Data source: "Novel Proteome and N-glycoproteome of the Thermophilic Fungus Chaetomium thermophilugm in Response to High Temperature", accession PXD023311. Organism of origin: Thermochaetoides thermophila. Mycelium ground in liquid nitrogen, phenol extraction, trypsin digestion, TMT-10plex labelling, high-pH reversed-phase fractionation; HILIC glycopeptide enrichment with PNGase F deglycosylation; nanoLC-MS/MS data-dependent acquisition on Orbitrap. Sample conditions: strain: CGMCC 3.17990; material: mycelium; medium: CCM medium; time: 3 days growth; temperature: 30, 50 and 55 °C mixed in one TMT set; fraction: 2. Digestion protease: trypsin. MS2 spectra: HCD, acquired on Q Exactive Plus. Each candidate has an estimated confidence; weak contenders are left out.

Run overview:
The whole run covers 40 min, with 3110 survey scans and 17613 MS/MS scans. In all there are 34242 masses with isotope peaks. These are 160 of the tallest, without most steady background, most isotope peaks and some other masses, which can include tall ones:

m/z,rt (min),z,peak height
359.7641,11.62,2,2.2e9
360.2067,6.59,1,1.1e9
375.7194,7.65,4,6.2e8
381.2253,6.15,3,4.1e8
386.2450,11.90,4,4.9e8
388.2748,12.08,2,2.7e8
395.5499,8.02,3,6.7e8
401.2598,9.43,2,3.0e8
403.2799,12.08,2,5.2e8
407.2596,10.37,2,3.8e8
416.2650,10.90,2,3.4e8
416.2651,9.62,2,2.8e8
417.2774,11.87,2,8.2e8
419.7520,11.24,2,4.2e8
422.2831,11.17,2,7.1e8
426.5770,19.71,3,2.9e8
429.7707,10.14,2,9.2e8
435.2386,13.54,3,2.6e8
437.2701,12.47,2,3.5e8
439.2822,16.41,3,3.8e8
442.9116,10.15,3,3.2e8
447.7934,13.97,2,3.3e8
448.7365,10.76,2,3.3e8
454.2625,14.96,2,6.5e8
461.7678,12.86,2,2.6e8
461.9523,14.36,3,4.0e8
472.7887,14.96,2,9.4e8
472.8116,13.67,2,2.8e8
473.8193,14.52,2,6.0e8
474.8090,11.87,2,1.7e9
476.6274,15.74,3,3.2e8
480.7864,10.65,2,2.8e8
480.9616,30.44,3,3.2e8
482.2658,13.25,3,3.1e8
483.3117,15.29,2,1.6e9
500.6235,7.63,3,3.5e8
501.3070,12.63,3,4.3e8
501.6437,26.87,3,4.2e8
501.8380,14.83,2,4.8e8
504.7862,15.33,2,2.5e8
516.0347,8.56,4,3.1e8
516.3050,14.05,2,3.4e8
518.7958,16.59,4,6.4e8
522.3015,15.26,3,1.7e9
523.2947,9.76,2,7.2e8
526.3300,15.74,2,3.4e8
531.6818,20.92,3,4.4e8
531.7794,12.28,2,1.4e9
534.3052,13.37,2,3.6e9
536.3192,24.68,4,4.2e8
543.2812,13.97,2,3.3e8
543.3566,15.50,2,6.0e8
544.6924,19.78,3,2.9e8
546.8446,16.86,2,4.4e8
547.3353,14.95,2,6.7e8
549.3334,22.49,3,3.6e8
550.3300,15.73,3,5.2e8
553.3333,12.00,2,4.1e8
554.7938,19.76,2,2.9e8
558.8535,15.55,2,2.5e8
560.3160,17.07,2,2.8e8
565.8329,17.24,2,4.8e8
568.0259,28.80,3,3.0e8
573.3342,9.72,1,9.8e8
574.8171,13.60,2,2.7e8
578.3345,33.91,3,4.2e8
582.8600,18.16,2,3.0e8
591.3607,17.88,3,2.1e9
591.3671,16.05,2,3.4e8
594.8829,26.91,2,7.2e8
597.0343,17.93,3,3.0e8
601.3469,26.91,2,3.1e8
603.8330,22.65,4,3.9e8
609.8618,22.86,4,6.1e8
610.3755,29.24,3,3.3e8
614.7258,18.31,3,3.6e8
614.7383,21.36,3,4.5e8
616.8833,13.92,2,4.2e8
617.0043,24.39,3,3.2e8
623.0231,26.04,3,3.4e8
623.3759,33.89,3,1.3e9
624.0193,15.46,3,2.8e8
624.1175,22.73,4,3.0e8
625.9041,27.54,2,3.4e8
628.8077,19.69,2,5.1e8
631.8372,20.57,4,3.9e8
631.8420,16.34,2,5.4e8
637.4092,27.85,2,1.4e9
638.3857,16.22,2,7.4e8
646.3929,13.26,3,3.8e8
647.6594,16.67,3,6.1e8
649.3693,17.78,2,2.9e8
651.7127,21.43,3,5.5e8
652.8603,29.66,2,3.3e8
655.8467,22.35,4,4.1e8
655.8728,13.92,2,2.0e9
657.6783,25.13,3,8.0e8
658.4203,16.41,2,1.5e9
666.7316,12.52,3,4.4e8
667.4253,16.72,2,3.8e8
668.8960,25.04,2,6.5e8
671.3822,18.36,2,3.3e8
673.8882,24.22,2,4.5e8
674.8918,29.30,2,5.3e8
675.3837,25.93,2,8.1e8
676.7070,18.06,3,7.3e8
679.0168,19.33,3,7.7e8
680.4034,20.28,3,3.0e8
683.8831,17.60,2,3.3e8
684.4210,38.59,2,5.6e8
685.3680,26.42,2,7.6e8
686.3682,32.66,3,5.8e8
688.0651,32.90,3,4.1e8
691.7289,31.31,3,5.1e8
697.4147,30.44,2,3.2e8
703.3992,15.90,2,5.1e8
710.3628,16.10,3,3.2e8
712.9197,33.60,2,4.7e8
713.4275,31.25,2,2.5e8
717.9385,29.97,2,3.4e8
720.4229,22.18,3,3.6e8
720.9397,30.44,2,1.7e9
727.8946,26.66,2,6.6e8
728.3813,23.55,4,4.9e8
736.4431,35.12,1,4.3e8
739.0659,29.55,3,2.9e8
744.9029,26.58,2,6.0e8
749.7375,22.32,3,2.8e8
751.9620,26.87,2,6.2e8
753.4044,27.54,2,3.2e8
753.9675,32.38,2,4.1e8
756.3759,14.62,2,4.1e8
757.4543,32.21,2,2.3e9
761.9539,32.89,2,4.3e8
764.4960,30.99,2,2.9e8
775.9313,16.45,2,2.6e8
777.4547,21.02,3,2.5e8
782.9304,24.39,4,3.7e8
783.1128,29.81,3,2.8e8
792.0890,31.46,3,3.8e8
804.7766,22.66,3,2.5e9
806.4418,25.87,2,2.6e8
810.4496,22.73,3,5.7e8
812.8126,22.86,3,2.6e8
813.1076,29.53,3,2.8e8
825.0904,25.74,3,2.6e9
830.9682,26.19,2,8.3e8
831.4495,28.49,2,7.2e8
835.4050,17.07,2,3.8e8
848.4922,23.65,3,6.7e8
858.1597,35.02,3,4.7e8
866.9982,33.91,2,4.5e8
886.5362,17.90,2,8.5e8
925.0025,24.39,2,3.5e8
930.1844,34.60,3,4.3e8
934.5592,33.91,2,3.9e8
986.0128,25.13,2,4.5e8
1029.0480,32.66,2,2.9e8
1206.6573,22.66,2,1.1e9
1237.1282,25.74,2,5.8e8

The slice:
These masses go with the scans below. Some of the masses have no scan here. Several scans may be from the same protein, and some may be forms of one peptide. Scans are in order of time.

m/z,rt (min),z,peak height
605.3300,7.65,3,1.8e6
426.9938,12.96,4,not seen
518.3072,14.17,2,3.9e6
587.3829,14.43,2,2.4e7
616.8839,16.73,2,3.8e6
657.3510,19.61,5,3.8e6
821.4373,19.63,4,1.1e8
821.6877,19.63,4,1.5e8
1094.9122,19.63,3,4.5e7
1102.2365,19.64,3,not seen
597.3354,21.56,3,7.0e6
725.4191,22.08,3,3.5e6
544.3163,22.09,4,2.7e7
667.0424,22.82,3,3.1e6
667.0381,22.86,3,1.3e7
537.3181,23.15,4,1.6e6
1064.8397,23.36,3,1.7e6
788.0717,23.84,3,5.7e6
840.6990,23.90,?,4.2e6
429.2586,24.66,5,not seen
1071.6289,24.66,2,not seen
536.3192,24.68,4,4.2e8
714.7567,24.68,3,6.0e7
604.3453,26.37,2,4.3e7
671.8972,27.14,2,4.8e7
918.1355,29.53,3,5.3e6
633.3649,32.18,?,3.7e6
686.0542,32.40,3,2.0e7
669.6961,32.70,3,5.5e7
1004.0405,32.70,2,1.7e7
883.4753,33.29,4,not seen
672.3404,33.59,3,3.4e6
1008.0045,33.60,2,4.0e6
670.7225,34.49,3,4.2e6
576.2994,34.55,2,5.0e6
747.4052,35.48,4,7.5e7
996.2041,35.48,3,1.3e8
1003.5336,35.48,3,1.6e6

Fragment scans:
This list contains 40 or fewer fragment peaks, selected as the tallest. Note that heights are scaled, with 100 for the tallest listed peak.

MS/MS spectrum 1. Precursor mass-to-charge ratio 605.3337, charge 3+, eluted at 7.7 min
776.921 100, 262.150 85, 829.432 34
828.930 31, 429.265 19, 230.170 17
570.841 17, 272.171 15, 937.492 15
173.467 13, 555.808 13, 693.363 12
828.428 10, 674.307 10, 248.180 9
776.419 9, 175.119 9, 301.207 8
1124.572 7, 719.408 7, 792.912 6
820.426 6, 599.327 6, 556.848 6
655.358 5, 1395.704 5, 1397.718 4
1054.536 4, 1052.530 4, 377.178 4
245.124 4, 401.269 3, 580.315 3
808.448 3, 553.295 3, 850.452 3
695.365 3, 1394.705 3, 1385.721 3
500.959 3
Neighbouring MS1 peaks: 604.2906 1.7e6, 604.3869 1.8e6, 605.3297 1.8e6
Peptide call: [TMT6plex]-AQPEQK[TMT6plex]PAEDSR
Match probability: 99%
Fragment annotation: y1 at 175.119 | y2 at 262.150 | y3 at 377.178 | y6 at 674.307 | y8^2+ at 580.315 | y10 at 1385.721 | y10^2+ at 693.363 | b1 at 301.207 | b2 at 429.265 | b4 at 655.358 | b6^2+ at 570.841 | b9^2+ at 719.408 | b10^2+ at 776.921 | y2-17 at 245.124 | a2 at 401.269 | precursor-18^3+ at 599.327 | cleaved tag at 230.170

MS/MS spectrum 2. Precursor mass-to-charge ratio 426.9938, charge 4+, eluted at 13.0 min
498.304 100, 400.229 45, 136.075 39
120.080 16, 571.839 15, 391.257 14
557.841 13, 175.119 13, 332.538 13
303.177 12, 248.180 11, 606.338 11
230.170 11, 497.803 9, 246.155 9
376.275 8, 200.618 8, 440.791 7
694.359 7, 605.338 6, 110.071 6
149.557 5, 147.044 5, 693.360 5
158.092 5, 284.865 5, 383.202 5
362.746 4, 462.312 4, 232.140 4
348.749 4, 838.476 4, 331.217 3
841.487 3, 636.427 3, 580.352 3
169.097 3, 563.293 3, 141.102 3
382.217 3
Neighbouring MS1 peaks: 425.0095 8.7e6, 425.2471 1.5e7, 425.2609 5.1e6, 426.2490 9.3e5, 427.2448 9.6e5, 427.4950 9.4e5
Peptide call: [TMT6plex]-K[TMT6plex]HGVDFYPAGR
Match probability: 99%
Fragment annotation: y1 at 175.119 | y2 at 232.140 | y3 at 303.177 | y4 at 400.229 | y4^2+ at 200.618 | y5 at 563.293 | b2^2+ at 362.746 | b3^2+ at 391.257 | b4^2+ at 440.791 | b5^2+ at 498.304 | b5^3+ at 332.538 | b6^2+ at 571.839 | y1-17 at 158.092 | y4-18 at 382.217 | y4-17 at 383.202 | int PA-28 at 141.102 | int PA at 169.097 | imm H at 110.071 | imm F at 120.080 | imm Y at 136.075 | cleaved tag at 230.170

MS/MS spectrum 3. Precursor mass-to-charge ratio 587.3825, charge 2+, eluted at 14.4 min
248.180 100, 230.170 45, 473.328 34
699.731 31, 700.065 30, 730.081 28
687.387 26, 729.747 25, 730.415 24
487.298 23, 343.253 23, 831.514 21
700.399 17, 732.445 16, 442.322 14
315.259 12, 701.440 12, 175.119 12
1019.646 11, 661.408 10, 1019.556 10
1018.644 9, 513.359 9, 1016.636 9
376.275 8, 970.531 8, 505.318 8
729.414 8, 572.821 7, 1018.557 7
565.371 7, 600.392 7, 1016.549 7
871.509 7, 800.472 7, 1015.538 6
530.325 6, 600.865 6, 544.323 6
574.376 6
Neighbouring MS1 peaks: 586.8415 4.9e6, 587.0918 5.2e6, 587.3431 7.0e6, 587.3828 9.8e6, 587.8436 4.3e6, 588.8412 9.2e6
Peptide call: [TMT6plex]-IVASTPK[TMT6plex]
Match probability: 99%
Fragment annotation: y1 at 376.275 | y2 at 473.328 | y3 at 574.376 | y4 at 661.408 | y5 at 732.445 | y6 at 831.514 | b1 at 343.253 | b2 at 442.322 | b3 at 513.359 | b4 at 600.392 | b5 at 701.440 | a1 at 315.259 | cleaved tag at 230.170
Looks chimeric with: [TMT6plex]-TQIDLAQR/2 at m/z 587.34, with y1 at 175.119 | y4 at 487.298 | b4 at 687.387 | b5 at 800.472 | b6 at 871.509

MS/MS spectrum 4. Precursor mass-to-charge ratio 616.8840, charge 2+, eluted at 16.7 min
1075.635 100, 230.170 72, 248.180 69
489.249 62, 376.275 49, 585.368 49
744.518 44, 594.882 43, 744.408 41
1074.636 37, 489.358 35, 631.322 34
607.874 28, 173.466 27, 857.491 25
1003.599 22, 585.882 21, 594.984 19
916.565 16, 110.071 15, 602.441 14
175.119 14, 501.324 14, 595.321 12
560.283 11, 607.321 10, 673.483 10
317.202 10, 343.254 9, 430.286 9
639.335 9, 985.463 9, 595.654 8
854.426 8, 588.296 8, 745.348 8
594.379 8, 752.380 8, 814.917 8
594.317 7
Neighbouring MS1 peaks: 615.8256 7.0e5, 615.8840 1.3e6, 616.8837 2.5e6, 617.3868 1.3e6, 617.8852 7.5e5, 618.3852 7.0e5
Peptide call: [TMT6plex]-SGN[Deamidated]AAILK[TMT6plex]
Match probability: 99%
Fragment annotation: y1 at 376.275 | y2 at 489.358 | y3 at 602.441 | y4 at 673.483 | y5 at 744.518 | y7 at 916.565 | b1 at 317.202 | b3 at 489.249 | b4 at 560.283 | b5 at 631.322 | b6 at 744.408 | b7 at 857.491 | precursor-18^2+ at 607.874 | cleaved tag at 230.170

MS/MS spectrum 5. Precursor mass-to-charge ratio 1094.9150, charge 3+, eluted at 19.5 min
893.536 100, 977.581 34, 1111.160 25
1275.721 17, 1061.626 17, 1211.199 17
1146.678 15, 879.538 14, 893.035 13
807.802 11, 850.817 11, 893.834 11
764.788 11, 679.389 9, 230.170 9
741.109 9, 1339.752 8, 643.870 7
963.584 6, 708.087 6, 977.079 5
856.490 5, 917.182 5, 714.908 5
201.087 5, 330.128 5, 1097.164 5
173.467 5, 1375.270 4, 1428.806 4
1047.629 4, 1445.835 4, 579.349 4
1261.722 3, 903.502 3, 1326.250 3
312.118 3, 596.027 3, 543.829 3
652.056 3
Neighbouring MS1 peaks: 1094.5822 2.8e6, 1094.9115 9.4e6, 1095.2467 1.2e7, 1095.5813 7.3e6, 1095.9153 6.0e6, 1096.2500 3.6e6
Peptide call: [TMT6plex]-K[TMT6plex]AEVEAAEAAK[TMT6plex]PAPAVAEEQAEEADA
Match probability: 99%
Fragment annotation: b6^2+ at 543.829 | b7^2+ at 579.349 | b8^2+ at 643.870 | b9^2+ at 679.389 | b10 at 1428.806 | b10^2+ at 714.908 | b11^2+ at 893.536 | b13^2+ at 977.581 | b15^2+ at 1061.626 | b16^2+ at 1111.160 | b17^2+ at 1146.678 | b18^2+ at 1211.199 | b19^2+ at 1275.721 | b20^2+ at 1339.752 | b21^2+ at 1375.270 | int AE at 201.087 | int AEE-18 at 312.118 | int AEE at 330.128 | cleaved tag at 230.170

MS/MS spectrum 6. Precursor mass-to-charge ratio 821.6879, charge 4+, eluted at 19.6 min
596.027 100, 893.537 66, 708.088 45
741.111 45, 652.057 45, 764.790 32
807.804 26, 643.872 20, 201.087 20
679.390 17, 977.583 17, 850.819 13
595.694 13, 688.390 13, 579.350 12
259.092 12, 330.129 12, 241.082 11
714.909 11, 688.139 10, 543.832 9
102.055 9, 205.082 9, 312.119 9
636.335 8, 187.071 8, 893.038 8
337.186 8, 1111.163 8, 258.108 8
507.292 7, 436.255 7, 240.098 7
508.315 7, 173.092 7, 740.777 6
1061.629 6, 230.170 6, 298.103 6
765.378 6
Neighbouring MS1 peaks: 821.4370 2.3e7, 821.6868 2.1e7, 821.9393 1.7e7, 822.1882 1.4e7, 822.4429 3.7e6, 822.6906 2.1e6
Peptide call: [TMT6plex]-K[TMT6plex]AEVEAAEAAK[TMT6plex]PAPAVAEEQAEEADA selected as M+1
Match probability: 98%
Fragment annotation: y2 at 205.082 | b5^2+ at 508.315 | b6^2+ at 543.832 | b7^2+ at 579.350 | b8^2+ at 643.872 | b9^2+ at 679.390 | b10^2+ at 714.909 | b11^2+ at 893.537 | b11^3+ at 596.027 | b13^2+ at 977.583 | b13^3+ at 652.057 | b15^2+ at 1061.629 | b15^3+ at 708.088 | b16^2+ at 1111.163 | b16^3+ at 741.111 | b17^3+ at 764.790 | b18^3+ at 807.804 | b19^3+ at 850.819 | y2-18 at 187.071 | y3-18 at 258.108 | int AE-28 at 173.092 | int AE at 201.087 | int EE-18 at 241.082 | int EE at 259.092 | int AEE-18 at 312.119 | int AEE at 330.129 | int PAPA at 337.186 | int PAPAV at 436.255 | int PAPAVA at 507.292 | imm E at 102.055 | cleaved tag at 230.170

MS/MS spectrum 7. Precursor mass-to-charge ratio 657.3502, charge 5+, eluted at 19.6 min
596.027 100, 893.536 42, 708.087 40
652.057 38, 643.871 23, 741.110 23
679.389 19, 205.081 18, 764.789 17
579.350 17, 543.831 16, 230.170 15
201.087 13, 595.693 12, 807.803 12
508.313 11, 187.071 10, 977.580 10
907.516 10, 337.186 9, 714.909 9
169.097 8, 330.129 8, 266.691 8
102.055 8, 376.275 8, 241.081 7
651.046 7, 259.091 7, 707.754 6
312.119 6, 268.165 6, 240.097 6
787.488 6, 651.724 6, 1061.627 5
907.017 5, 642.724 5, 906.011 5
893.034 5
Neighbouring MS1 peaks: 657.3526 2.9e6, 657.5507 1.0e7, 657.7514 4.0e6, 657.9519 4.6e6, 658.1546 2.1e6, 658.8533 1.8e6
Same neutral mass as scan 5, in a different charge state and at about the same time. The peaks in common include scan 5's b6^2+, b7^2+, b8^2+, b9^2+, b10^2+, b11^2+, b13^2+ and b15^2+.
Peptide call: [TMT6plex]-K[TMT6plex]AEVEAAEAAK[TMT6plex]PAPAVAEEQAEEADA
Match probability: 99%
Fragment annotation: y2 at 205.081 | b5^2+ at 508.313 | b6^2+ at 543.831 | b7^2+ at 579.350 | b8^2+ at 643.871 | b9^2+ at 679.389 | b10^2+ at 714.909 | b11^2+ at 893.536 | b11^3+ at 596.027 | b13^2+ at 977.580 | b13^3+ at 652.057 | b15^2+ at 1061.627 | b15^3+ at 708.087 | b16^3+ at 741.110 | b17^3+ at 764.789 | b18^3+ at 807.803 | y2-18 at 187.071 | int PA at 169.097 | int AE at 201.087 | int EE-18 at 241.081 | int EE at 259.091 | int PAV at 268.165 | int AEE-18 at 312.119 | int AEE at 330.129 | int PAPA at 337.186 | imm E at 102.055 | cleaved tag at 230.170

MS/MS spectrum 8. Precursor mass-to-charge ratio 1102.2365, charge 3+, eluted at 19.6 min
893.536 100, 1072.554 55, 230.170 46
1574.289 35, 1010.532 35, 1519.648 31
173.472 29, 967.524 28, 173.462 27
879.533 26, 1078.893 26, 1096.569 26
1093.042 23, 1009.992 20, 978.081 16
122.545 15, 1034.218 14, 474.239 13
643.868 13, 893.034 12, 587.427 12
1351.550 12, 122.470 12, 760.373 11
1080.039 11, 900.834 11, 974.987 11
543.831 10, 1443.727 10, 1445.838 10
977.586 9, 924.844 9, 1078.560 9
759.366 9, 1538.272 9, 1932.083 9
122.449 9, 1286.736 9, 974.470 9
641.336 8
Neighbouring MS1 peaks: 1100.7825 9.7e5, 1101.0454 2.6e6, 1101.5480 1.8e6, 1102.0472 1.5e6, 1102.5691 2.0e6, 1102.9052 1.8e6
Peptide call: [TMT6plex]-K[TMT6plex]AEVEAAEAAK[TMT6plex]PAPAVAEEQAEEADA and a sodium ion in place of a proton (+21.982 Da), position not fixed by the fragments
Match probability: 40%
Fragment annotation: y13 at 1351.550 | y15 at 1519.648 | y17^2+ at 974.470 | y18^2+ at 1009.992 | b1 at 587.427 | b6^2+ at 543.831 | b8 at 1286.736 | b8^2+ at 643.868 | b11^2+ at 893.536 | b13^2+ at 977.586 | precursor-17^3+ at 1096.569 | cleaved tag at 230.170 | b13^2+ M+1 at 978.081

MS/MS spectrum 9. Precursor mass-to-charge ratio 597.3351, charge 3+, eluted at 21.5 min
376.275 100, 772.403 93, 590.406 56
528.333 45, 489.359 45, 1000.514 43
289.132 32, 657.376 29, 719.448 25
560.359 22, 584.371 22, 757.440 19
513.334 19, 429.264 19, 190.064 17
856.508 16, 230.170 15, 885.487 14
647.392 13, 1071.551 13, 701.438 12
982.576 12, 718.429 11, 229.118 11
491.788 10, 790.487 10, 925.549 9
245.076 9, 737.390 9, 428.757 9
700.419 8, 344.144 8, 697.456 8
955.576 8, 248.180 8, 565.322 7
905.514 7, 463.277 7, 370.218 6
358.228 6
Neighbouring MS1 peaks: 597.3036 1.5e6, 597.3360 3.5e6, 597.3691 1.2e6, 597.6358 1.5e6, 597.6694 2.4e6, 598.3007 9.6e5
Peptide call: [TMT6plex]-QAVEDLDAETIK[TMT6plex]
Match probability: 99%
Fragment annotation: y1 at 376.275 | y2 at 489.359 | y3 at 590.406 | y4 at 719.448 | y5 at 790.487 | y6 at 905.514 | b1 at 358.228 | b2 at 429.264 | b3 at 528.333 | b4 at 657.376 | b5 at 772.403 | b6 at 885.487 | b7 at 1000.514 | b8 at 1071.551 | y4-18 at 701.438 | int VE at 229.118 | int ED at 245.076 | int VED at 344.144 | cleaved tag at 230.170

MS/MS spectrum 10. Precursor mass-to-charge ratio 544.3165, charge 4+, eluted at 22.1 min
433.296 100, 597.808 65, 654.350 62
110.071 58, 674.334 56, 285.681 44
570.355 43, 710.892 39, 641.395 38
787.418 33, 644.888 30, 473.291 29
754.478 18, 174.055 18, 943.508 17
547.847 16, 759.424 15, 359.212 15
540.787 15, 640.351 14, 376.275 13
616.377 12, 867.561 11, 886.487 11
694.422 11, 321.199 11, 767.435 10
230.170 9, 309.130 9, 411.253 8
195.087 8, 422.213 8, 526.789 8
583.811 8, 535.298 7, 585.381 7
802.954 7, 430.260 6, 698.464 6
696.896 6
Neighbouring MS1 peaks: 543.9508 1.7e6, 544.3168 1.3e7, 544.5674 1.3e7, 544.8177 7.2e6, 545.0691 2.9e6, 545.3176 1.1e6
Peptide call: [TMT6plex]-EPW[Dioxidation]IVGHNILIAHGK[TMT6plex]
Match probability: 90%
Fragment annotation: y1 at 376.275 | y2 at 433.296 | y3 at 570.355 | y3^2+ at 285.681 | y4 at 641.395 | y4^2+ at 321.199 | y5 at 754.478 | y6 at 867.561 | y8^2+ at 547.847 | y9^2+ at 616.377 | y9^3+ at 411.253 | y10^2+ at 644.888 | y10^3+ at 430.260 | y11^2+ at 694.422 | b1 at 359.212 | b3 at 674.334 | b4 at 787.418 | b5 at 886.487 | b6 at 943.508 | b7^2+ at 540.787 | b8^2+ at 597.808 | b9^2+ at 654.350 | b10^2+ at 710.892 | b11^2+ at 767.435 | b12^2+ at 802.954 | a4 at 759.424 | int GH at 195.087 | int GHN at 309.130 | int GHNI at 422.213 | imm H at 110.071 | cleaved tag at 230.170

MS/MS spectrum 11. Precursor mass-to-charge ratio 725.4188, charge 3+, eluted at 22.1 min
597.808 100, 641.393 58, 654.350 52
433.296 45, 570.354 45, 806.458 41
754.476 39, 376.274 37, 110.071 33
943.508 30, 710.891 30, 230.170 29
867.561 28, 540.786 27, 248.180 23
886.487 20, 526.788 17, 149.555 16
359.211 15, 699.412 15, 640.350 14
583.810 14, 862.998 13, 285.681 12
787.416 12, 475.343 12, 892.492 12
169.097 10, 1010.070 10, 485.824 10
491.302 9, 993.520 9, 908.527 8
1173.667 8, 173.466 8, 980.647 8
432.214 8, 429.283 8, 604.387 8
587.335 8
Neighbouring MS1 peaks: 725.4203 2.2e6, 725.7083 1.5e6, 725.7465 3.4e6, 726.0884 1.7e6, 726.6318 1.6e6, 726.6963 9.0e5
Same neutral mass as scan 10, in a different charge state and at about the same time. Recurring here: scan 10's b10^2+, y1, y2, y3, y3^2+, y4, y5 and y6.
Peptide call: [TMT6plex]-EPW[Dioxidation]IVGHNILIAHGK[TMT6plex]
Match probability: 85%
Fragment annotation: y1 at 376.274 | y2 at 433.296 | y3 at 570.354 | y3^2+ at 285.681 | y4 at 641.393 | y5 at 754.476 | y6 at 867.561 | y7 at 980.647 | y14^2+ at 908.527 | b1 at 359.211 | b4 at 787.416 | b5 at 886.487 | b6 at 943.508 | b7^2+ at 540.786 | b8^2+ at 597.808 | b9^2+ at 654.350 | b10^2+ at 710.891 | imm H at 110.071 | cleaved tag at 230.170

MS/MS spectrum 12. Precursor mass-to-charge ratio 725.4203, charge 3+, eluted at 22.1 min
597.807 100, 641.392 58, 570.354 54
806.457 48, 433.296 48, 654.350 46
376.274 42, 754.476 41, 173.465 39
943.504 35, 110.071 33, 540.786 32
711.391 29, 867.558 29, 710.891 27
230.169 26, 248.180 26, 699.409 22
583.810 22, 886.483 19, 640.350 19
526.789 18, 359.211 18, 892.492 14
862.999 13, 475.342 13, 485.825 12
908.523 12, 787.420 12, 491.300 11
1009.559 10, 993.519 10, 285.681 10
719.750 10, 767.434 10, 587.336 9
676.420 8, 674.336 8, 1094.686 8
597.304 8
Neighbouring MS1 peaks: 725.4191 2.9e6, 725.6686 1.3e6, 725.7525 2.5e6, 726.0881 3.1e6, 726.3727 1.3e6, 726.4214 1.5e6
Same neutral mass as scan 10, in a different charge state and at about the same time. The peaks in common include scan 10's b11^2+, y1, y2, y3, y3^2+, y4, y5 and y6.
Peptide call: [TMT6plex]-EPW[Dioxidation]IVGHNILIAHGK[TMT6plex]
Match probability: 90%
Fragment annotation: y1 at 376.274 | y2 at 433.296 | y3 at 570.354 | y3^2+ at 285.681 | y4 at 641.392 | y5 at 754.476 | y6 at 867.558 | y8 at 1094.686 | y14^2+ at 908.523 | b1 at 359.211 | b3 at 674.336 | b4 at 787.420 | b5 at 886.483 | b6 at 943.504 | b7^2+ at 540.786 | b8^2+ at 597.807 | b9^2+ at 654.350 | b10^2+ at 710.891 | b11^2+ at 767.434 | precursor-17^3+ at 719.750 | imm H at 110.071 | cleaved tag at 230.169 | b10^2+ M+1 at 711.391

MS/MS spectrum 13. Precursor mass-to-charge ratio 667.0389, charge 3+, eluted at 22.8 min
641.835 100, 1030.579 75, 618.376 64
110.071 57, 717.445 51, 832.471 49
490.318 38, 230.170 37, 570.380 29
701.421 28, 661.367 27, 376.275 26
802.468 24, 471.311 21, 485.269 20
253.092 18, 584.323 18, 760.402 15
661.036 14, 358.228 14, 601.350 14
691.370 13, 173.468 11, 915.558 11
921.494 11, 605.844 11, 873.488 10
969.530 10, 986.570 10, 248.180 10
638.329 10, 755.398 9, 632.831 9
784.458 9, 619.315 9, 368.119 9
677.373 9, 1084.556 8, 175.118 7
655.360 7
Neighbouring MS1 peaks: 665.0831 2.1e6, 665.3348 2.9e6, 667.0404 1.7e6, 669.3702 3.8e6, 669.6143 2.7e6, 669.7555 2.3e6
Peptide call: [TMT6plex]-QIVMTLDHDVQNK[TMT6plex]
Match probability: 99%
Fragment annotation: y1 at 376.275 | y2 at 490.318 | y3 at 618.376 | y4 at 717.445 | y5 at 832.471 | y6 at 969.530 | y6^2+ at 485.269 | y7 at 1084.556 | b1 at 358.228 | b2 at 471.311 | b3 at 570.380 | b4 at 701.421 | b5 at 802.468 | b6 at 915.558 | b7 at 1030.579 | b8^2+ at 584.323 | b9^2+ at 641.835 | b10^2+ at 691.370 | b11^2+ at 755.398 | y3-17 at 601.350 | b5-18 at 784.458 | b9-18^2+ at 632.831 | precursor-18^3+ at 661.036 | precursor-17^3+ at 661.367 | int DH at 253.092 | int DHD at 368.119 | imm H at 110.071 | cleaved tag at 230.170

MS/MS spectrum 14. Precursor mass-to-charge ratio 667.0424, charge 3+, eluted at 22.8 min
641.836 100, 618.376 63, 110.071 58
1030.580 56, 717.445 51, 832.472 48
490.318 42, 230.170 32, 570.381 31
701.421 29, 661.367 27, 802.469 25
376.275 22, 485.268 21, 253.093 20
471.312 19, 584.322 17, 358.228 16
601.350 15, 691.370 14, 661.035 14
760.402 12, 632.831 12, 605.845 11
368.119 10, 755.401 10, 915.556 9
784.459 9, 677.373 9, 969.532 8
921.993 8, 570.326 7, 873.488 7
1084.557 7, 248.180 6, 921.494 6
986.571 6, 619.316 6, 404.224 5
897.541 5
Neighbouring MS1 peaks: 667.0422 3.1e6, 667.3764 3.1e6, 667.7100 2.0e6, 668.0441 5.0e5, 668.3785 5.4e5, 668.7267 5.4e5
The same precursor as scan 13 and at about the same time. Shared peaks include that scan's y1, y2, y3, y4, y5, y6, y6^2+ and y7.
Peptide call: [TMT6plex]-QIVMTLDHDVQNK[TMT6plex]
Match probability: 90%
Fragment annotation: y1 at 376.275 | y2 at 490.318 | y3 at 618.376 | y4 at 717.445 | y5 at 832.472 | y6 at 969.532 | y6^2+ at 485.268 | y7 at 1084.557 | b1 at 358.228 | b2 at 471.312 | b3 at 570.381 | b4 at 701.421 | b5 at 802.469 | b6 at 915.556 | b7 at 1030.580 | b8^2+ at 584.322 | b9^2+ at 641.836 | b10^2+ at 691.370 | b11^2+ at 755.401 | y3-17 at 601.350 | b5-18 at 784.459 | b6-18 at 897.541 | b9-18^2+ at 632.831 | precursor-18^3+ at 661.035 | precursor-17^3+ at 661.367 | int DH at 253.093 | int DHD at 368.119 | imm H at 110.071 | cleaved tag at 230.170

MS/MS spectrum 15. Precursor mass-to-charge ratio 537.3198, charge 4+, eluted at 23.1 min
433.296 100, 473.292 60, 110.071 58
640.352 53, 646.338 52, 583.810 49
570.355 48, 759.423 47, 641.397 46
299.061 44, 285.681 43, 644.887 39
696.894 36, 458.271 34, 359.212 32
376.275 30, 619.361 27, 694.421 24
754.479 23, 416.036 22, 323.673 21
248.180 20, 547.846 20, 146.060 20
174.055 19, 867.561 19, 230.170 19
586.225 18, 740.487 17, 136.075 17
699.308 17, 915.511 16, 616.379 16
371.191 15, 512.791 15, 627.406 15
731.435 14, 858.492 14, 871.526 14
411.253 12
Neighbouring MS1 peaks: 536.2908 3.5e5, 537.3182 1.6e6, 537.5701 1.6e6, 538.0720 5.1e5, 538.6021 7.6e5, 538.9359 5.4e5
Against scan 11, the neutral mass is about 27.98 Da lighter. The peaks in common include that scan's b1, y1, y2, y3, y3^2+, y4, y5 and y6. Shifted by that mass, divided by the ion's charge: scan 11's b4 to 759.423, b5 to 858.492, b6 to 915.511, b8^2+ to 583.810, b9^2+ to 640.352.
Peptide call: [TMT6plex]-EPW[Trp->Kynurenin]IVGHNILIAHGK[TMT6plex]
Match probability: 90%
Fragment annotation: y1 at 376.275 | y2 at 433.296 | y3 at 570.355 | y3^2+ at 285.681 | y4 at 641.397 | y5 at 754.479 | y6 at 867.561 | y8^2+ at 547.846 | y9^2+ at 616.379 | y9^3+ at 411.253 | y10^2+ at 644.887 | y11^2+ at 694.421 | b1 at 359.212 | b3 at 646.338 | b4 at 759.423 | b5 at 858.492 | b6 at 915.511 | b8^2+ at 583.810 | b9^2+ at 640.352 | b10^2+ at 696.894 | imm H at 110.071 | cleaved tag at 230.170

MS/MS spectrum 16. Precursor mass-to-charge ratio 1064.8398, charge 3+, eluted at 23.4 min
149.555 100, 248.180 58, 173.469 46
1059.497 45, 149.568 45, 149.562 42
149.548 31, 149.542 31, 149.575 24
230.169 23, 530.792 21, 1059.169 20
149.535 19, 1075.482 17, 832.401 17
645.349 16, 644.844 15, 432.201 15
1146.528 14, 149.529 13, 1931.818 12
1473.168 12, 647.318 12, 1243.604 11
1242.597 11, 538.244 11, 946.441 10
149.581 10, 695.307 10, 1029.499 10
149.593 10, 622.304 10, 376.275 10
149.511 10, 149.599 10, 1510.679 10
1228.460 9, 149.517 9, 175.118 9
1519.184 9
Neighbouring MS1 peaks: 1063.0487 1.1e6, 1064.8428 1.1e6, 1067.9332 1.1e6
Peptide call: not identified

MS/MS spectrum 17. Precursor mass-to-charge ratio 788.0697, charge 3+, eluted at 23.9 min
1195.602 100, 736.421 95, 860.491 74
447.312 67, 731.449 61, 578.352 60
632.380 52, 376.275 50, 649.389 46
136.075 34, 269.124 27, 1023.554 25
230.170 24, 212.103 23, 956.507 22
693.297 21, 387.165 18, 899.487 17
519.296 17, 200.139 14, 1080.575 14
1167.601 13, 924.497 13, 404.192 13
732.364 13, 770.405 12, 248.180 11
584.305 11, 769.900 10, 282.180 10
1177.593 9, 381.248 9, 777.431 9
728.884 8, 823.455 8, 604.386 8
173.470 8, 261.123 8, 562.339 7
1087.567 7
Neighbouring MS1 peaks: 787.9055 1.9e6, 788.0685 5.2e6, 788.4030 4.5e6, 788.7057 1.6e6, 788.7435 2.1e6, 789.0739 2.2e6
Peptide call: [TMT6plex]-TSTLVEYGDPNGYSAMAK[TMT6plex]
Match probability: 99%
Fragment annotation: y1 at 376.275 | y2 at 447.312 | y3 at 578.352 | y4 at 649.389 | y5 at 736.421 | y6 at 899.487 | y7 at 956.507 | y9 at 1167.601 | y9^2+ at 584.305 | b3 at 519.296 | b4 at 632.380 | b5 at 731.449 | b6 at 860.491 | b7 at 1023.554 | b8 at 1080.575 | b9 at 1195.602 | b9-18 at 1177.593 | a4 at 604.386 | int PN at 212.103 | int PNG at 269.124 | imm Y at 136.075 | cleaved tag at 230.170

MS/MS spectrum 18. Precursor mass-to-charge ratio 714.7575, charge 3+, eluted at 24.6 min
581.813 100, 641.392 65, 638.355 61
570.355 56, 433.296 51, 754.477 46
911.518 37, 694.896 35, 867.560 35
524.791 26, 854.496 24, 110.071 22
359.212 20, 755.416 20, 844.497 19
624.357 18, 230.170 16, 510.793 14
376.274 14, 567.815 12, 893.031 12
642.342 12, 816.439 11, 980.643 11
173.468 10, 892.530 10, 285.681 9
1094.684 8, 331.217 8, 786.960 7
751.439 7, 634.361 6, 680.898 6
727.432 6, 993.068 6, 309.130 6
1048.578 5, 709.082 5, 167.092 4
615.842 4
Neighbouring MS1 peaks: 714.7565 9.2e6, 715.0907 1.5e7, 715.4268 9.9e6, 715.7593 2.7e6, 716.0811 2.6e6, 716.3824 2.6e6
Against scan 15, this peptide measures about 4.00 Da lighter. Recurring here: that scan's b1, y1, y2, y3, y3^2+, y4, y5 and y6. Shifted by that mass, divided by the ion's charge: that scan's b3 to 642.342, b5 to 854.496, b6 to 911.518, b8^2+ to 581.813, b9^2+ to 638.355.
Peptide call: [TMT6plex]-EPWIVGHNILIAHGK[TMT6plex]
Match probability: 99%
Fragment annotation: y1 at 376.274 | y2 at 433.296 | y3 at 570.355 | y3^2+ at 285.681 | y4 at 641.392 | y5 at 754.477 | y6 at 867.560 | y7 at 980.643 | y8 at 1094.684 | y14^2+ at 892.530 | b1 at 359.212 | b3 at 642.342 | b5 at 854.496 | b6 at 911.518 | b7 at 1048.578 | b7^2+ at 524.791 | b8^2+ at 581.813 | b9^2+ at 638.355 | b10^2+ at 694.896 | b11^2+ at 751.439 | b12^2+ at 786.960 | a1 at 331.217 | precursor-17^3+ at 709.082 | int GHN at 309.130 | imm H at 110.071 | cleaved tag at 230.170 | y14^2+ M+1 at 893.031

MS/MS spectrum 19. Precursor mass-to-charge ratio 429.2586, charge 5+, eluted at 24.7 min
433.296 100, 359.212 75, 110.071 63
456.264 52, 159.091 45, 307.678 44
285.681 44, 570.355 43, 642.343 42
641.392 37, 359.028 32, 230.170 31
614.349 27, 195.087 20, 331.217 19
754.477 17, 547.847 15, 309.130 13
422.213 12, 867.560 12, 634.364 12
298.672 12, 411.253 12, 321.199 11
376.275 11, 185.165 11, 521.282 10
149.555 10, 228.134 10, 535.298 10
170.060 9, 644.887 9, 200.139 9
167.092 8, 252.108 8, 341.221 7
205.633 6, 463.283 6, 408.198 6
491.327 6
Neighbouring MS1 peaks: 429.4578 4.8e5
The same neutral mass as scan 18, at another charge and at about the same time. The peaks in common include scan 18's b3, y1, y2, y3, y3^2+, y4, y5 and y6.
Peptide call: [TMT6plex]-EPWIVGHNILIAHGK[TMT6plex]
Match probability: 99%
Fragment annotation: y1 at 376.275 | y2 at 433.296 | y3 at 570.355 | y3^2+ at 285.681 | y4 at 641.392 | y4^2+ at 321.199 | y5 at 754.477 | y6 at 867.560 | y8^2+ at 547.847 | y9^3+ at 411.253 | y10^2+ at 644.887 | y11^3+ at 463.283 | b1 at 359.212 | b2 at 456.264 | b3 at 642.343 | a1 at 331.217 | a3 at 614.349 | int GH-28 at 167.092 | int GH at 195.087 | int NI-28 at 200.139 | int NI at 228.134 | int HN at 252.108 | int GHN at 309.130 | int NIL at 341.221 | int VGHN at 408.198 | int GHNI at 422.213 | imm H at 110.071 | imm W at 159.091 | cleaved tag at 230.170

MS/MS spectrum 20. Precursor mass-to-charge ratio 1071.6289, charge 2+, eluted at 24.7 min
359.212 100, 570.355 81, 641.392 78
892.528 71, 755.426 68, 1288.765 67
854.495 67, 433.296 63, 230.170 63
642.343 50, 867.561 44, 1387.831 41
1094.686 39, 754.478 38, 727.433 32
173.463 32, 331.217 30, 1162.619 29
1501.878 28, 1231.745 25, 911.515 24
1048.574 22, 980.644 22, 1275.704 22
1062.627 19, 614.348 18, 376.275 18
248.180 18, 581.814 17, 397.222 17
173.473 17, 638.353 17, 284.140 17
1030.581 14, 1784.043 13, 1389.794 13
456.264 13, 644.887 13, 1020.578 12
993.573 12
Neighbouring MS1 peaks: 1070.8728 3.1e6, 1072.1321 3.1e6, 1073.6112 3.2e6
The same neutral mass as scan 18, in a different charge state and at about the same time. The peaks in common include that scan's y2, y3, y4, y5, y6, y7, y8 and y14^2+.
Peptide call: [TMT6plex]-EPWIVGHNILIAHGK[TMT6plex]
Match probability: 99%
Fragment annotation: y1 at 376.275 | y2 at 433.296 | y3 at 570.355 | y4 at 641.392 | y5 at 754.478 | y6 at 867.561 | y7 at 980.644 | y8 at 1094.686 | y9 at 1231.745 | y10 at 1288.765 | y10^2+ at 644.887 | y11 at 1387.831 | y14 at 1784.043 | y14^2+ at 892.528 | b1 at 359.212 | b2 at 456.264 | b3 at 642.343 | b4 at 755.426 | b5 at 854.495 | b6 at 911.515 | b7 at 1048.574 | b8 at 1162.619 | b8^2+ at 581.814 | b9 at 1275.704 | b9^2+ at 638.353 | b11 at 1501.878 | a1 at 331.217 | a3 at 614.348 | a4 at 727.433 | a7 at 1020.578 | precursor-18^2+ at 1062.627 | int PW at 284.140 | int PWI at 397.222 | cleaved tag at 230.170

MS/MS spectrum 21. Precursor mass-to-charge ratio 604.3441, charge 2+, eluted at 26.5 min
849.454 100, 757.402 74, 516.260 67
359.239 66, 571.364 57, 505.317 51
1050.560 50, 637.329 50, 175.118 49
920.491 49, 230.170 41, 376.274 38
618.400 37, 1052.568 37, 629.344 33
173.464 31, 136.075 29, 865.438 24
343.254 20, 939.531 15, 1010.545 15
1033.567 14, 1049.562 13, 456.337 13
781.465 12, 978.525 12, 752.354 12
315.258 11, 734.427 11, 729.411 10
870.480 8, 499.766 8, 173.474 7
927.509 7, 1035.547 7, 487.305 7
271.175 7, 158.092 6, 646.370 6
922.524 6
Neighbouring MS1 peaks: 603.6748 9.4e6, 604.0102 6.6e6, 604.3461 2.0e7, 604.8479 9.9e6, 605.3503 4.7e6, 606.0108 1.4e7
Peptide call: [TMT6plex]-LLDYDALR
Match probability: 99%
Fragment annotation: y1 at 175.118 | y3 at 359.239 | y5 at 637.329 | y6 at 752.354 | y7 at 865.438 | b1 at 343.254 | b2 at 456.337 | b3 at 571.364 | b4 at 734.427 | b5 at 849.454 | b6 at 920.491 | b7 at 1033.567 | y1-17 at 158.092 | y2-17 at 271.175 | a1 at 315.258 | imm Y at 136.075 | cleaved tag at 230.170

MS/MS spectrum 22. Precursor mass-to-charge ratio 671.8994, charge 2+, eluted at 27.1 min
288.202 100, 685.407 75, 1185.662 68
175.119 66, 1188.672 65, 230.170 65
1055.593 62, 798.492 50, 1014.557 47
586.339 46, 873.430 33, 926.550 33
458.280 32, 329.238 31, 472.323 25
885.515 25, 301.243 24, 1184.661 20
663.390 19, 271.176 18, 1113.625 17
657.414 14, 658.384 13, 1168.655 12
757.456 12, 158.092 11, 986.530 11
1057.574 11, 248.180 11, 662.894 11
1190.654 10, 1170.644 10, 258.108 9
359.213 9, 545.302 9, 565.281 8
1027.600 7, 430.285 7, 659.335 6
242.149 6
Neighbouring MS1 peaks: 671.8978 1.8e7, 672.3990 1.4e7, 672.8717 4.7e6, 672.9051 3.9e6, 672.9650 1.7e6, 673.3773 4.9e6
Peptide call: [TMT6plex]-VEQVLQEIR
Match probability: 99%
Fragment annotation: y1 at 175.119 | y2 at 288.202 | y4 at 545.302 | y5 at 658.384 | y6 at 757.456 | y7 at 885.515 | y8 at 1014.557 | b1 at 329.238 | b2 at 458.280 | b3 at 586.339 | b4 at 685.407 | b5 at 798.492 | b6 at 926.550 | b7 at 1055.593 | y1-17 at 158.092 | y2-17 at 271.176 | a1 at 301.243 | a2 at 430.285 | a4 at 657.414 | a7 at 1027.600 | precursor-18^2+ at 662.894 | precursor-17^2+ at 663.390 | int LQ at 242.149 | int EQ at 258.108 | cleaved tag at 230.170

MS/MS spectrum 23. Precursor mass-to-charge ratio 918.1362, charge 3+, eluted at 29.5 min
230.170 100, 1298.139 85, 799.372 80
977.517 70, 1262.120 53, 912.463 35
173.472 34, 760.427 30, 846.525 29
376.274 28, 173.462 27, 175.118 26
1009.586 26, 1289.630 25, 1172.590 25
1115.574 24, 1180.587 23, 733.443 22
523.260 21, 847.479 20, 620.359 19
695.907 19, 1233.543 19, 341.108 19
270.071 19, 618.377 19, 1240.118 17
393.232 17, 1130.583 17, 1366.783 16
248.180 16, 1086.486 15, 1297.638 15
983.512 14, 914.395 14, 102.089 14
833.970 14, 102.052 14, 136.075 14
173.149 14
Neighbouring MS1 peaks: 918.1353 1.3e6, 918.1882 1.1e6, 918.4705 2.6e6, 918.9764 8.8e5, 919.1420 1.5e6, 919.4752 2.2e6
Peptide call: [TMT6plex]-YGGLLNK[TMT6plex]E[Carbamidomethyl]EFTADFENYAR
Match probability: 80%
Other candidates: [TMT6plex]-YGGLLNK[TMT6plex]EE[Carbamidomethyl]FTADFENYAR (5%)
The doubt is over which residue is modified.
Fragment annotation for the leading candidate: y1 at 175.118 | y4 at 523.260 | y6 at 799.372 | y7 at 914.395 | y9 at 1086.486 | y10 at 1233.543 | y18^2+ at 1180.587 | b1 at 393.232 | b4 at 620.359 | b5 at 733.443 | b6 at 847.479 | b8^2+ at 695.907 | b9^2+ at 760.427 | b13^2+ at 977.517 | b15^2+ at 1115.574 | b16^2+ at 1172.590 | precursor-17^3+ at 912.463 | imm Y at 136.075 | cleaved tag at 230.170

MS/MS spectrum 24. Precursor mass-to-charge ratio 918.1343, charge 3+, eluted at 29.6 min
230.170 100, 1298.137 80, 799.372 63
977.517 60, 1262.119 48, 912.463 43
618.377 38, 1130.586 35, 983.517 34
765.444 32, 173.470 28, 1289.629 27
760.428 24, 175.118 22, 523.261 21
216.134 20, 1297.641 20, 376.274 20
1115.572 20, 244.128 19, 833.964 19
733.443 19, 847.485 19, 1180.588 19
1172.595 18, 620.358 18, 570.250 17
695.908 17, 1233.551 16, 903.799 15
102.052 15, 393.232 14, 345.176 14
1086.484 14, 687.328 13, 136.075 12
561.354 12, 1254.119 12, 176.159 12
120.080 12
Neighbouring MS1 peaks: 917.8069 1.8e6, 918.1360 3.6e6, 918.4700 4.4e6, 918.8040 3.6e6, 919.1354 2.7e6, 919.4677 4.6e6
Peptide call: [TMT6plex]-YGGLLNK[TMT6plex]E[Carbamidomethyl]EFTADFENYAR
Match probability: 80%
Other candidates: [TMT6plex]-YGGLLNK[TMT6plex]EE[Carbamidomethyl]FTADFENYAR (5%)
The doubt is over which residue is modified.
Fragment annotation for the leading candidate: y1 at 175.118 | y4 at 523.261 | y6 at 799.372 | y9 at 1086.484 | y10 at 1233.551 | y18^2+ at 1180.588 | b1 at 393.232 | b4 at 620.358 | b5 at 733.443 | b6 at 847.485 | b8^2+ at 695.908 | b9^2+ at 760.428 | b10^2+ at 833.964 | b13^2+ at 977.517 | b15^2+ at 1115.572 | b16^2+ at 1172.595 | b17^2+ at 1254.119 | precursor-17^3+ at 912.463 | imm F at 120.080 | imm Y at 136.075 | cleaved tag at 230.170

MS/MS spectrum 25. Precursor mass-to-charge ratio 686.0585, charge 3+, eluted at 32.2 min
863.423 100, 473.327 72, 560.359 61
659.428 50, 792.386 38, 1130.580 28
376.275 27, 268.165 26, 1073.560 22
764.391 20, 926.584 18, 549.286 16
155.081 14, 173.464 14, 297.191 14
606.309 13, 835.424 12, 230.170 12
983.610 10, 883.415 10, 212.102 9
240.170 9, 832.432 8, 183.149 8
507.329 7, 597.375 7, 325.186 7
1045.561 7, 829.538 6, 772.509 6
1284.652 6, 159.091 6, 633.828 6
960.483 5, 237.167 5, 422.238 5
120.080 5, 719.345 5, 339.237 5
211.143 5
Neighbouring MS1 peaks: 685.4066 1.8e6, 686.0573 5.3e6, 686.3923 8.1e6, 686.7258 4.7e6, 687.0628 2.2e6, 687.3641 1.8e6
Peptide call: [TMT6plex]-GFDGWAPLGPGIVSPK[TMT6plex]
Match probability: 99%
Fragment annotation: y1 at 376.275 | y2 at 473.327 | y2^2+ at 237.167 | y3 at 560.359 | y4 at 659.428 | y5 at 772.509 | y6 at 829.538 | y7 at 926.584 | y8 at 983.610 | y10^2+ at 597.375 | b3 at 549.286 | b4 at 606.309 | b5 at 792.386 | b6 at 863.423 | b7 at 960.483 | b8 at 1073.560 | b9 at 1130.580 | b11 at 1284.652 | a5 at 764.391 | a6 at 835.424 | a8 at 1045.561 | int GP at 155.081 | int PL-28 at 183.149 | int PL at 211.143 | int GPG at 212.102 | int PLG at 268.165 | int LGPG at 325.186 | int PLGPG at 422.238 | imm F at 120.080 | imm W at 159.091 | cleaved tag at 230.170

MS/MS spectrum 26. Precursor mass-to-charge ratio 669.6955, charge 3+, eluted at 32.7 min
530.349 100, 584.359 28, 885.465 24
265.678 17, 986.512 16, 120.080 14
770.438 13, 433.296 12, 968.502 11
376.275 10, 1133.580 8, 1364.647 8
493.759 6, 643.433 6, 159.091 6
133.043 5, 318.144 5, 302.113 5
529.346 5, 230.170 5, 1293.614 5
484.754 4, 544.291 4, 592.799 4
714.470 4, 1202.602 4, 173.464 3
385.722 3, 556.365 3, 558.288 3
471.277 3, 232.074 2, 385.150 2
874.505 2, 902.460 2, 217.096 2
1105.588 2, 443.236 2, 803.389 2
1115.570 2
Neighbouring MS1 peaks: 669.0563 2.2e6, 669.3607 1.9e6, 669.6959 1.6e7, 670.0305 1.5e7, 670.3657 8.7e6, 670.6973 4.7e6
Peptide call: [TMT6plex]-GPSIWDTFC[Carbamidomethyl]AIPGK[TMT6plex]
Match probability: 99%
Fragment annotation: y1 at 376.275 | y2 at 433.296 | y3 at 530.349 | y3^2+ at 265.678 | y4 at 643.433 | y5 at 714.470 | y6 at 874.505 | b3 at 471.277 | b4 at 584.359 | b5 at 770.438 | b6 at 885.465 | b7 at 986.512 | b8 at 1133.580 | b9 at 1293.614 | b10 at 1364.647 | y8-17 at 1105.588 | b7-18 at 968.502 | b8-18 at 1115.570 | a4 at 556.365 | int C[Carbamidomethyl]A at 232.074 | int WD at 302.113 | imm F at 120.080 | imm C(cam) at 133.043 | imm W at 159.091 | cleaved tag at 230.170

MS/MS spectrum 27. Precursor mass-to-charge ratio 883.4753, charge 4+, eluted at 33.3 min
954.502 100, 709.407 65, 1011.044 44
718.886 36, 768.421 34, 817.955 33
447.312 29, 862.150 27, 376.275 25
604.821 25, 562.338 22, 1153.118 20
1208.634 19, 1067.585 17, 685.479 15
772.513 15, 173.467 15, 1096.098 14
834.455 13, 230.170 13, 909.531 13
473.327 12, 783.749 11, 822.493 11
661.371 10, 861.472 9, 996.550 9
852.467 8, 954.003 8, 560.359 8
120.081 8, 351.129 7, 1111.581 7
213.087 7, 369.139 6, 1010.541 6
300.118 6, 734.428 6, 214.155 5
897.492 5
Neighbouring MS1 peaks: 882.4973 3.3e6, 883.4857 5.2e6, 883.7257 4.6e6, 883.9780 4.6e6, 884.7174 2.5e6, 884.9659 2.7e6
Peptide call: [TMT6plex]-GDDAVLEQK[TMT6plex]PELHTVEEFFTNLSPK[TMT6plex]
Match probability: 60%
Fragment annotation: y1 at 376.275 | y2 at 473.327 | y3 at 560.359 | y15^2+ at 1010.541 | b14^2+ at 996.550 | b17^3+ at 783.749 | imm F at 120.081 | cleaved tag at 230.170

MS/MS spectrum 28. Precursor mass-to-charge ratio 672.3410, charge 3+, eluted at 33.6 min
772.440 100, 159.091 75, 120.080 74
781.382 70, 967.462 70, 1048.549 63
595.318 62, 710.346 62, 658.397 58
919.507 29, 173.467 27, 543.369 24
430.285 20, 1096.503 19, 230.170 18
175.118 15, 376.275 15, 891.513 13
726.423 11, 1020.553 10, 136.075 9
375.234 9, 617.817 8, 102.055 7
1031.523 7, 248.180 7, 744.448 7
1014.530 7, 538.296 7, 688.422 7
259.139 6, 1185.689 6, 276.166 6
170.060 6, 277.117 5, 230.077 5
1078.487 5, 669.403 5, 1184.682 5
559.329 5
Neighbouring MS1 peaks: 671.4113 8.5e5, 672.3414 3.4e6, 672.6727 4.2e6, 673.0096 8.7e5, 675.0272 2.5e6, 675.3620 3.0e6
Peptide call: [TMT6plex]-SLLDNFEWADGYVTR
Match probability: 99%
Fragment annotation: y1 at 175.118 | y2 at 276.166 | y3 at 375.234 | y4 at 538.296 | y5 at 595.318 | y6 at 710.346 | y7 at 781.382 | y8 at 967.462 | y9 at 1096.503 | b2 at 430.285 | b3 at 543.369 | b4 at 658.397 | b5 at 772.440 | b6 at 919.507 | b7 at 1048.549 | y2-17 at 259.139 | y9-18 at 1078.487 | b7-17 at 1031.523 | a5 at 744.448 | a6 at 891.513 | a7 at 1020.553 | int DN at 230.077 | int FE at 277.117 | imm E at 102.055 | imm F at 120.080 | imm Y at 136.075 | imm W at 159.091 | cleaved tag at 230.170

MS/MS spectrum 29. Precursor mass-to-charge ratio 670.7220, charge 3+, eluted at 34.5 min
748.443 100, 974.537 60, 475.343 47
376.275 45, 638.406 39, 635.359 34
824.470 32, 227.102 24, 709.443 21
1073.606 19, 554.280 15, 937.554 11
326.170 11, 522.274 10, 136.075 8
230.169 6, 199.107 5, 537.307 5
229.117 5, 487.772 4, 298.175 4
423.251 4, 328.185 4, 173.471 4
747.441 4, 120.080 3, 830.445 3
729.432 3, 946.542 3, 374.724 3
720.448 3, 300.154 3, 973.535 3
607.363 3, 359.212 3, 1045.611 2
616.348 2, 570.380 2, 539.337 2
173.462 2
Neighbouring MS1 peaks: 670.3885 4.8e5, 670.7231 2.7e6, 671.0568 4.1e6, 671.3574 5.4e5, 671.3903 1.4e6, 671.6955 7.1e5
Peptide call: [TMT6plex]-EYILPEVLDAYVK[TMT6plex]
Match probability: 99%
Fragment annotation: y1 at 376.275 | y2 at 475.343 | y3 at 638.406 | y4 at 709.443 | y5 at 824.470 | y6 at 937.554 | b1 at 359.212 | b2 at 522.274 | b3 at 635.359 | b4 at 748.443 | b6 at 974.537 | b7 at 1073.606 | a3 at 607.363 | a4 at 720.448 | a6 at 946.542 | a7 at 1045.611 | int PE-28 at 199.107 | int PE at 227.102 | int EV at 229.117 | int LDA at 300.154 | int PEV at 326.170 | int VLD at 328.185 | int PEVLD at 554.280 | imm Y at 136.075 | cleaved tag at 230.169

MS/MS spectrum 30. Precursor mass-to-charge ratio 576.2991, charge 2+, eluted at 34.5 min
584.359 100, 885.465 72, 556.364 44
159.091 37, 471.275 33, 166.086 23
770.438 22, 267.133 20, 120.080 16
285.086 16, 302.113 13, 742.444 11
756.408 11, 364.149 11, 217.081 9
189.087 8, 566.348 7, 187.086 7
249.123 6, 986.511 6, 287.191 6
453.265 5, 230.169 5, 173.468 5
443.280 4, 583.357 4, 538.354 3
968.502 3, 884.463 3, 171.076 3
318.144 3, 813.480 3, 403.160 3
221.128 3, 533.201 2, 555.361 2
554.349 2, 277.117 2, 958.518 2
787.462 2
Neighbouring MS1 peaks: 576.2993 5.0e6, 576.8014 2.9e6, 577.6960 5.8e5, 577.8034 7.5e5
Compared with scan 26, this peptide measures about 855.48 Da lighter. Recurring here: scan 26's b3, b4, b5, b6 and b7.
Peptide call: [TMT6plex]-GPSIWDTF
Match probability: 99%
Fragment annotation: y1 at 166.086 | y2 at 267.133 | b1 at 287.191 | b3 at 471.275 | b4 at 584.359 | b5 at 770.438 | b6 at 885.465 | b7 at 986.511 | y2-18 at 249.123 | y3-18 at 364.149 | b3-18 at 453.265 | b4-18 at 566.348 | b7-18 at 968.502 | a3 at 443.280 | a4 at 556.364 | a5 at 742.444 | a7 at 958.518 | int DT-28 at 189.087 | int DT at 217.081 | int WD at 302.113 | int WDT at 403.160 | imm F at 120.080 | imm W at 159.091 | cleaved tag at 230.169

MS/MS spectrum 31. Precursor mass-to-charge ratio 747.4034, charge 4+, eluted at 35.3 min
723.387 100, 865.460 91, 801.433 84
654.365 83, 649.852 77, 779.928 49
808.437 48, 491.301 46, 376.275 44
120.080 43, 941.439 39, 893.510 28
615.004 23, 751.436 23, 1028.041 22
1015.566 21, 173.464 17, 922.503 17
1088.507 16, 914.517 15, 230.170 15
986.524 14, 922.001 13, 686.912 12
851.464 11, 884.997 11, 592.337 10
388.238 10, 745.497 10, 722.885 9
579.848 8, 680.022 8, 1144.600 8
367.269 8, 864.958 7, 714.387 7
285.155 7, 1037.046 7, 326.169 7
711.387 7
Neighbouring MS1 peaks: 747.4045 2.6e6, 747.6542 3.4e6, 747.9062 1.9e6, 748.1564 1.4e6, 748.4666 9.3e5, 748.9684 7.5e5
Peptide call: [TMT6plex]-K[TMT6plex]GTPPEDDFLGNLETLFYDK[TMT6plex]
Match probability: 99%
Fragment annotation: y1 at 376.275 | y2 at 491.301 | y3 at 654.365 | y4 at 801.433 | y5 at 914.517 | y6 at 1015.566 | y7 at 1144.600 | b3 at 745.497 | b7^2+ at 592.337 | b8^2+ at 649.852 | b9^2+ at 723.387 | b10^2+ at 779.928 | b11^2+ at 808.437 | b12^2+ at 865.460 | b13^2+ at 922.001 | b14^2+ at 986.524 | b15^2+ at 1037.046 | b9-18^2+ at 714.387 | b15-18^2+ at 1028.041 | int LGN at 285.155 | imm F at 120.080 | cleaved tag at 230.170 | b13^2+ M+1 at 922.503

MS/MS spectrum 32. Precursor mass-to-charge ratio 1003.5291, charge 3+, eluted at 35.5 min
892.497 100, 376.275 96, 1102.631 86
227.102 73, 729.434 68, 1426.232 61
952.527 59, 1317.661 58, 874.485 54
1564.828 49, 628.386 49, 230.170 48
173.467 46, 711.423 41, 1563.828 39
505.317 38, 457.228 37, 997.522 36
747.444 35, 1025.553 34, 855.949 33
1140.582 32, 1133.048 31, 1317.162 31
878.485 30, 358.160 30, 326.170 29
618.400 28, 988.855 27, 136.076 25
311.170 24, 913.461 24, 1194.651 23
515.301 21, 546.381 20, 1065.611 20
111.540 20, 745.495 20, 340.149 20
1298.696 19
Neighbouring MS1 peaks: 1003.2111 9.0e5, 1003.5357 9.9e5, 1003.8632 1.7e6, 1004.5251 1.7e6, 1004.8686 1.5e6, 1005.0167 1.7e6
Peptide call: [TMT6plex]-K[TMT6plex]GTPPEDDFLGNLETLFYDK[TMT6plex] + a sodium ion in place of a proton (+21.982 Da) (site open)
Match probability: 40%
Fragment annotation: y1 at 376.275 | y11 at 1563.828 | y12^2+ at 855.949 | y13^2+ at 913.461 | b3 at 745.495 | b8 at 1298.696 | b14^2+ at 997.522 | b19^2+ at 1317.162 | imm Y at 136.076 | cleaved tag at 230.170 | b19^2+ M+1 at 1317.661 | y11 M+1 at 1564.828

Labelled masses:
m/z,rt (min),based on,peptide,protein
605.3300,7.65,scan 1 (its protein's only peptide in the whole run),[TMT6plex]-AQPEQK[TMT6plex]PAEDSR,Acetyltransferase-like protein (G0S9A3) (rests on one peptide)
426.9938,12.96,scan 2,[TMT6plex]-K[TMT6plex]HGVDFYPAGR,"Homoaconitase, mitochondrial (G0SHD0)"
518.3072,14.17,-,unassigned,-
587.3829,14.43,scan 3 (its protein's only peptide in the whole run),[TMT6plex]-IVASTPK[TMT6plex],Dolichyl-phosphate-mannose--protein mannosyltransferase (G0SET1) (rests on one peptide)
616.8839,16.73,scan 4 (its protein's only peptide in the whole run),[TMT6plex]-SGN[Deamidated]AAILK[TMT6plex],glutamate-5-semialdehyde dehydrogenase (G0SDE5) (rests on one peptide)
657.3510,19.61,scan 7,[TMT6plex]-K[TMT6plex]AEVEAAEAAK[TMT6plex]PAPAVAEEQAEEADA,beta-glucosidase (G0SHK8)
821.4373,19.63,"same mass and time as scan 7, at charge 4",[TMT6plex]-K[TMT6plex]AEVEAAEAAK[TMT6plex]PAPAVAEEQAEEADA,beta-glucosidase (G0SHK8)
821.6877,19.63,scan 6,[TMT6plex]-K[TMT6plex]AEVEAAEAAK[TMT6plex]PAPAVAEEQAEEADA selected as M+1,beta-glucosidase (G0SHK8)
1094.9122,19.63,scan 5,[TMT6plex]-K[TMT6plex]AEVEAAEAAK[TMT6plex]PAPAVAEEQAEEADA,beta-glucosidase (G0SHK8)
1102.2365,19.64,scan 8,[TMT6plex]-K[TMT6plex]AEVEAAEAAK[TMT6plex]PAPAVAEEQAEEADA + a sodium ion in place of a proton (+21.982 Da) (site open) (only a guess),"beta-glucosidase (G0SHK8), if the peptide is right"
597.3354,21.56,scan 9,[TMT6plex]-QAVEDLDAETIK[TMT6plex],BAR domain-containing protein (G0SH76)
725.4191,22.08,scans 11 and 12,[TMT6plex]-EPW[Dioxidation]IVGHNILIAHGK[TMT6plex],beta-glucosidase (G0SHK8)
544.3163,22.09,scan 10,[TMT6plex]-EPW[Dioxidation]IVGHNILIAHGK[TMT6plex],beta-glucosidase (G0SHK8)
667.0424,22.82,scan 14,[TMT6plex]-QIVMTLDHDVQNK[TMT6plex],"Homoaconitase, mitochondrial (G0SHD0)"
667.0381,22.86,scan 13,[TMT6plex]-QIVMTLDHDVQNK[TMT6plex],"Homoaconitase, mitochondrial (G0SHD0)"
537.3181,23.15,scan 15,[TMT6plex]-EPW[Trp->Kynurenin]IVGHNILIAHGK[TMT6plex],beta-glucosidase (G0SHK8)
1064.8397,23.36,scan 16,unassigned,-
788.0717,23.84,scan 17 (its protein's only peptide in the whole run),[TMT6plex]-TSTLVEYGDPNGYSAMAK[TMT6plex],"Saccharopine dehydrogenase [NADP(+), L-glutamate-forming] (G0SGC1) (rests on one peptide)"
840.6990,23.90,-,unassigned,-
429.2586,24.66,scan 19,[TMT6plex]-EPWIVGHNILIAHGK[TMT6plex],beta-glucosidase (G0SHK8)
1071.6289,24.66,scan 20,[TMT6plex]-EPWIVGHNILIAHGK[TMT6plex],beta-glucosidase (G0SHK8)
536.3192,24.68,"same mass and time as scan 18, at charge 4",[TMT6plex]-EPWIVGHNILIAHGK[TMT6plex],beta-glucosidase (G0SHK8)
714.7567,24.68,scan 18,[TMT6plex]-EPWIVGHNILIAHGK[TMT6plex],beta-glucosidase (G0SHK8)
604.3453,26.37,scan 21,[TMT6plex]-LLDYDALR,BAR domain-containing protein (G0SH76)
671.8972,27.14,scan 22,[TMT6plex]-VEQVLQEIR,BAR domain-containing protein (G0SH76)
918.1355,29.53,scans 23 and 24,[TMT6plex]-YGGLLNK[TMT6plex]E[Carbamidomethyl]EFTADFENYAR (site uncertain),beta-glucosidase (G0SHK8)
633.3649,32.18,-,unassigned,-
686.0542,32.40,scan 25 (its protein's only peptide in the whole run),[TMT6plex]-GFDGWAPLGPGIVSPK[TMT6plex],Fumarylacetoacetase-like C-terminal domain-containing protein (G0SCI3) (rests on one peptide)
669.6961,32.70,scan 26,[TMT6plex]-GPSIWDTFC[Carbamidomethyl]AIPGK[TMT6plex],beta-glucosidase (G0SHK8)
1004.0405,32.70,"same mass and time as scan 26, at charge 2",[TMT6plex]-GPSIWDTFC[Carbamidomethyl]AIPGK[TMT6plex],beta-glucosidase (G0SHK8)
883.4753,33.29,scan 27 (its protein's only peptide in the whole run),[TMT6plex]-GDDAVLEQK[TMT6plex]PELHTVEEFFTNLSPK[TMT6plex] (uncertain),"Putative transcriptional regulatory protein (G0SHM7), if the peptide is right (rests on one peptide)"
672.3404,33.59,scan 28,[TMT6plex]-SLLDNFEWADGYVTR,beta-glucosidase (G0SHK8)
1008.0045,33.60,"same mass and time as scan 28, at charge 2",[TMT6plex]-SLLDNFEWADGYVTR,beta-glucosidase (G0SHK8)
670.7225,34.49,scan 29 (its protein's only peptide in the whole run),[TMT6plex]-EYILPEVLDAYVK[TMT6plex],Mitochondrial import inner membrane translocase subunit TIM44 (G0SC98) (rests on one peptide)
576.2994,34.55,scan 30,[TMT6plex]-GPSIWDTF,beta-glucosidase (G0SHK8)
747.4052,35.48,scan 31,[TMT6plex]-K[TMT6plex]GTPPEDDFLGNLETLFYDK[TMT6plex],beta-glucosidase (G0SHK8)
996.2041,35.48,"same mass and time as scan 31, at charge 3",[TMT6plex]-K[TMT6plex]GTPPEDDFLGNLETLFYDK[TMT6plex],beta-glucosidase (G0SHK8)
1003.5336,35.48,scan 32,[TMT6plex]-K[TMT6plex]GTPPEDDFLGNLETLFYDK[TMT6plex] with a sodium ion in place of a proton (+21.982 Da); the site is not settled (only a guess),"beta-glucosidase (G0SHK8), if the peptide is right"

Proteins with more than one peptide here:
- Scans 2, 13 and 14: 2 peptides of Homoaconitase, mitochondrial (CTHT_0069590, G0SHD0, Chaetomium thermophilum). These scans cover residues 140-152 and 169-179 of its 791 residues.
- Scans 5, 6, 7, 10, 11, 12, 15, 18, 19, 20, 23, 24, 26, 28, 30 and 31: 7 peptides of beta-glucosidase (CTHT_0070390, G0SHK8, Chaetomium thermophilum). These scans cover residues 28-41, 131-149, 199-213, 317-336, 428-442 and 475-500 of its 500 residues. Scans 8 and 32 may belong here too.
- Scans 9, 21 and 22: 3 peptides of BAR domain-containing protein (CTHT_0069000, G0SH76, Chaetomium thermophilum). These scans cover residues 93-104, 139-146 and 245-253 of its 261 residues.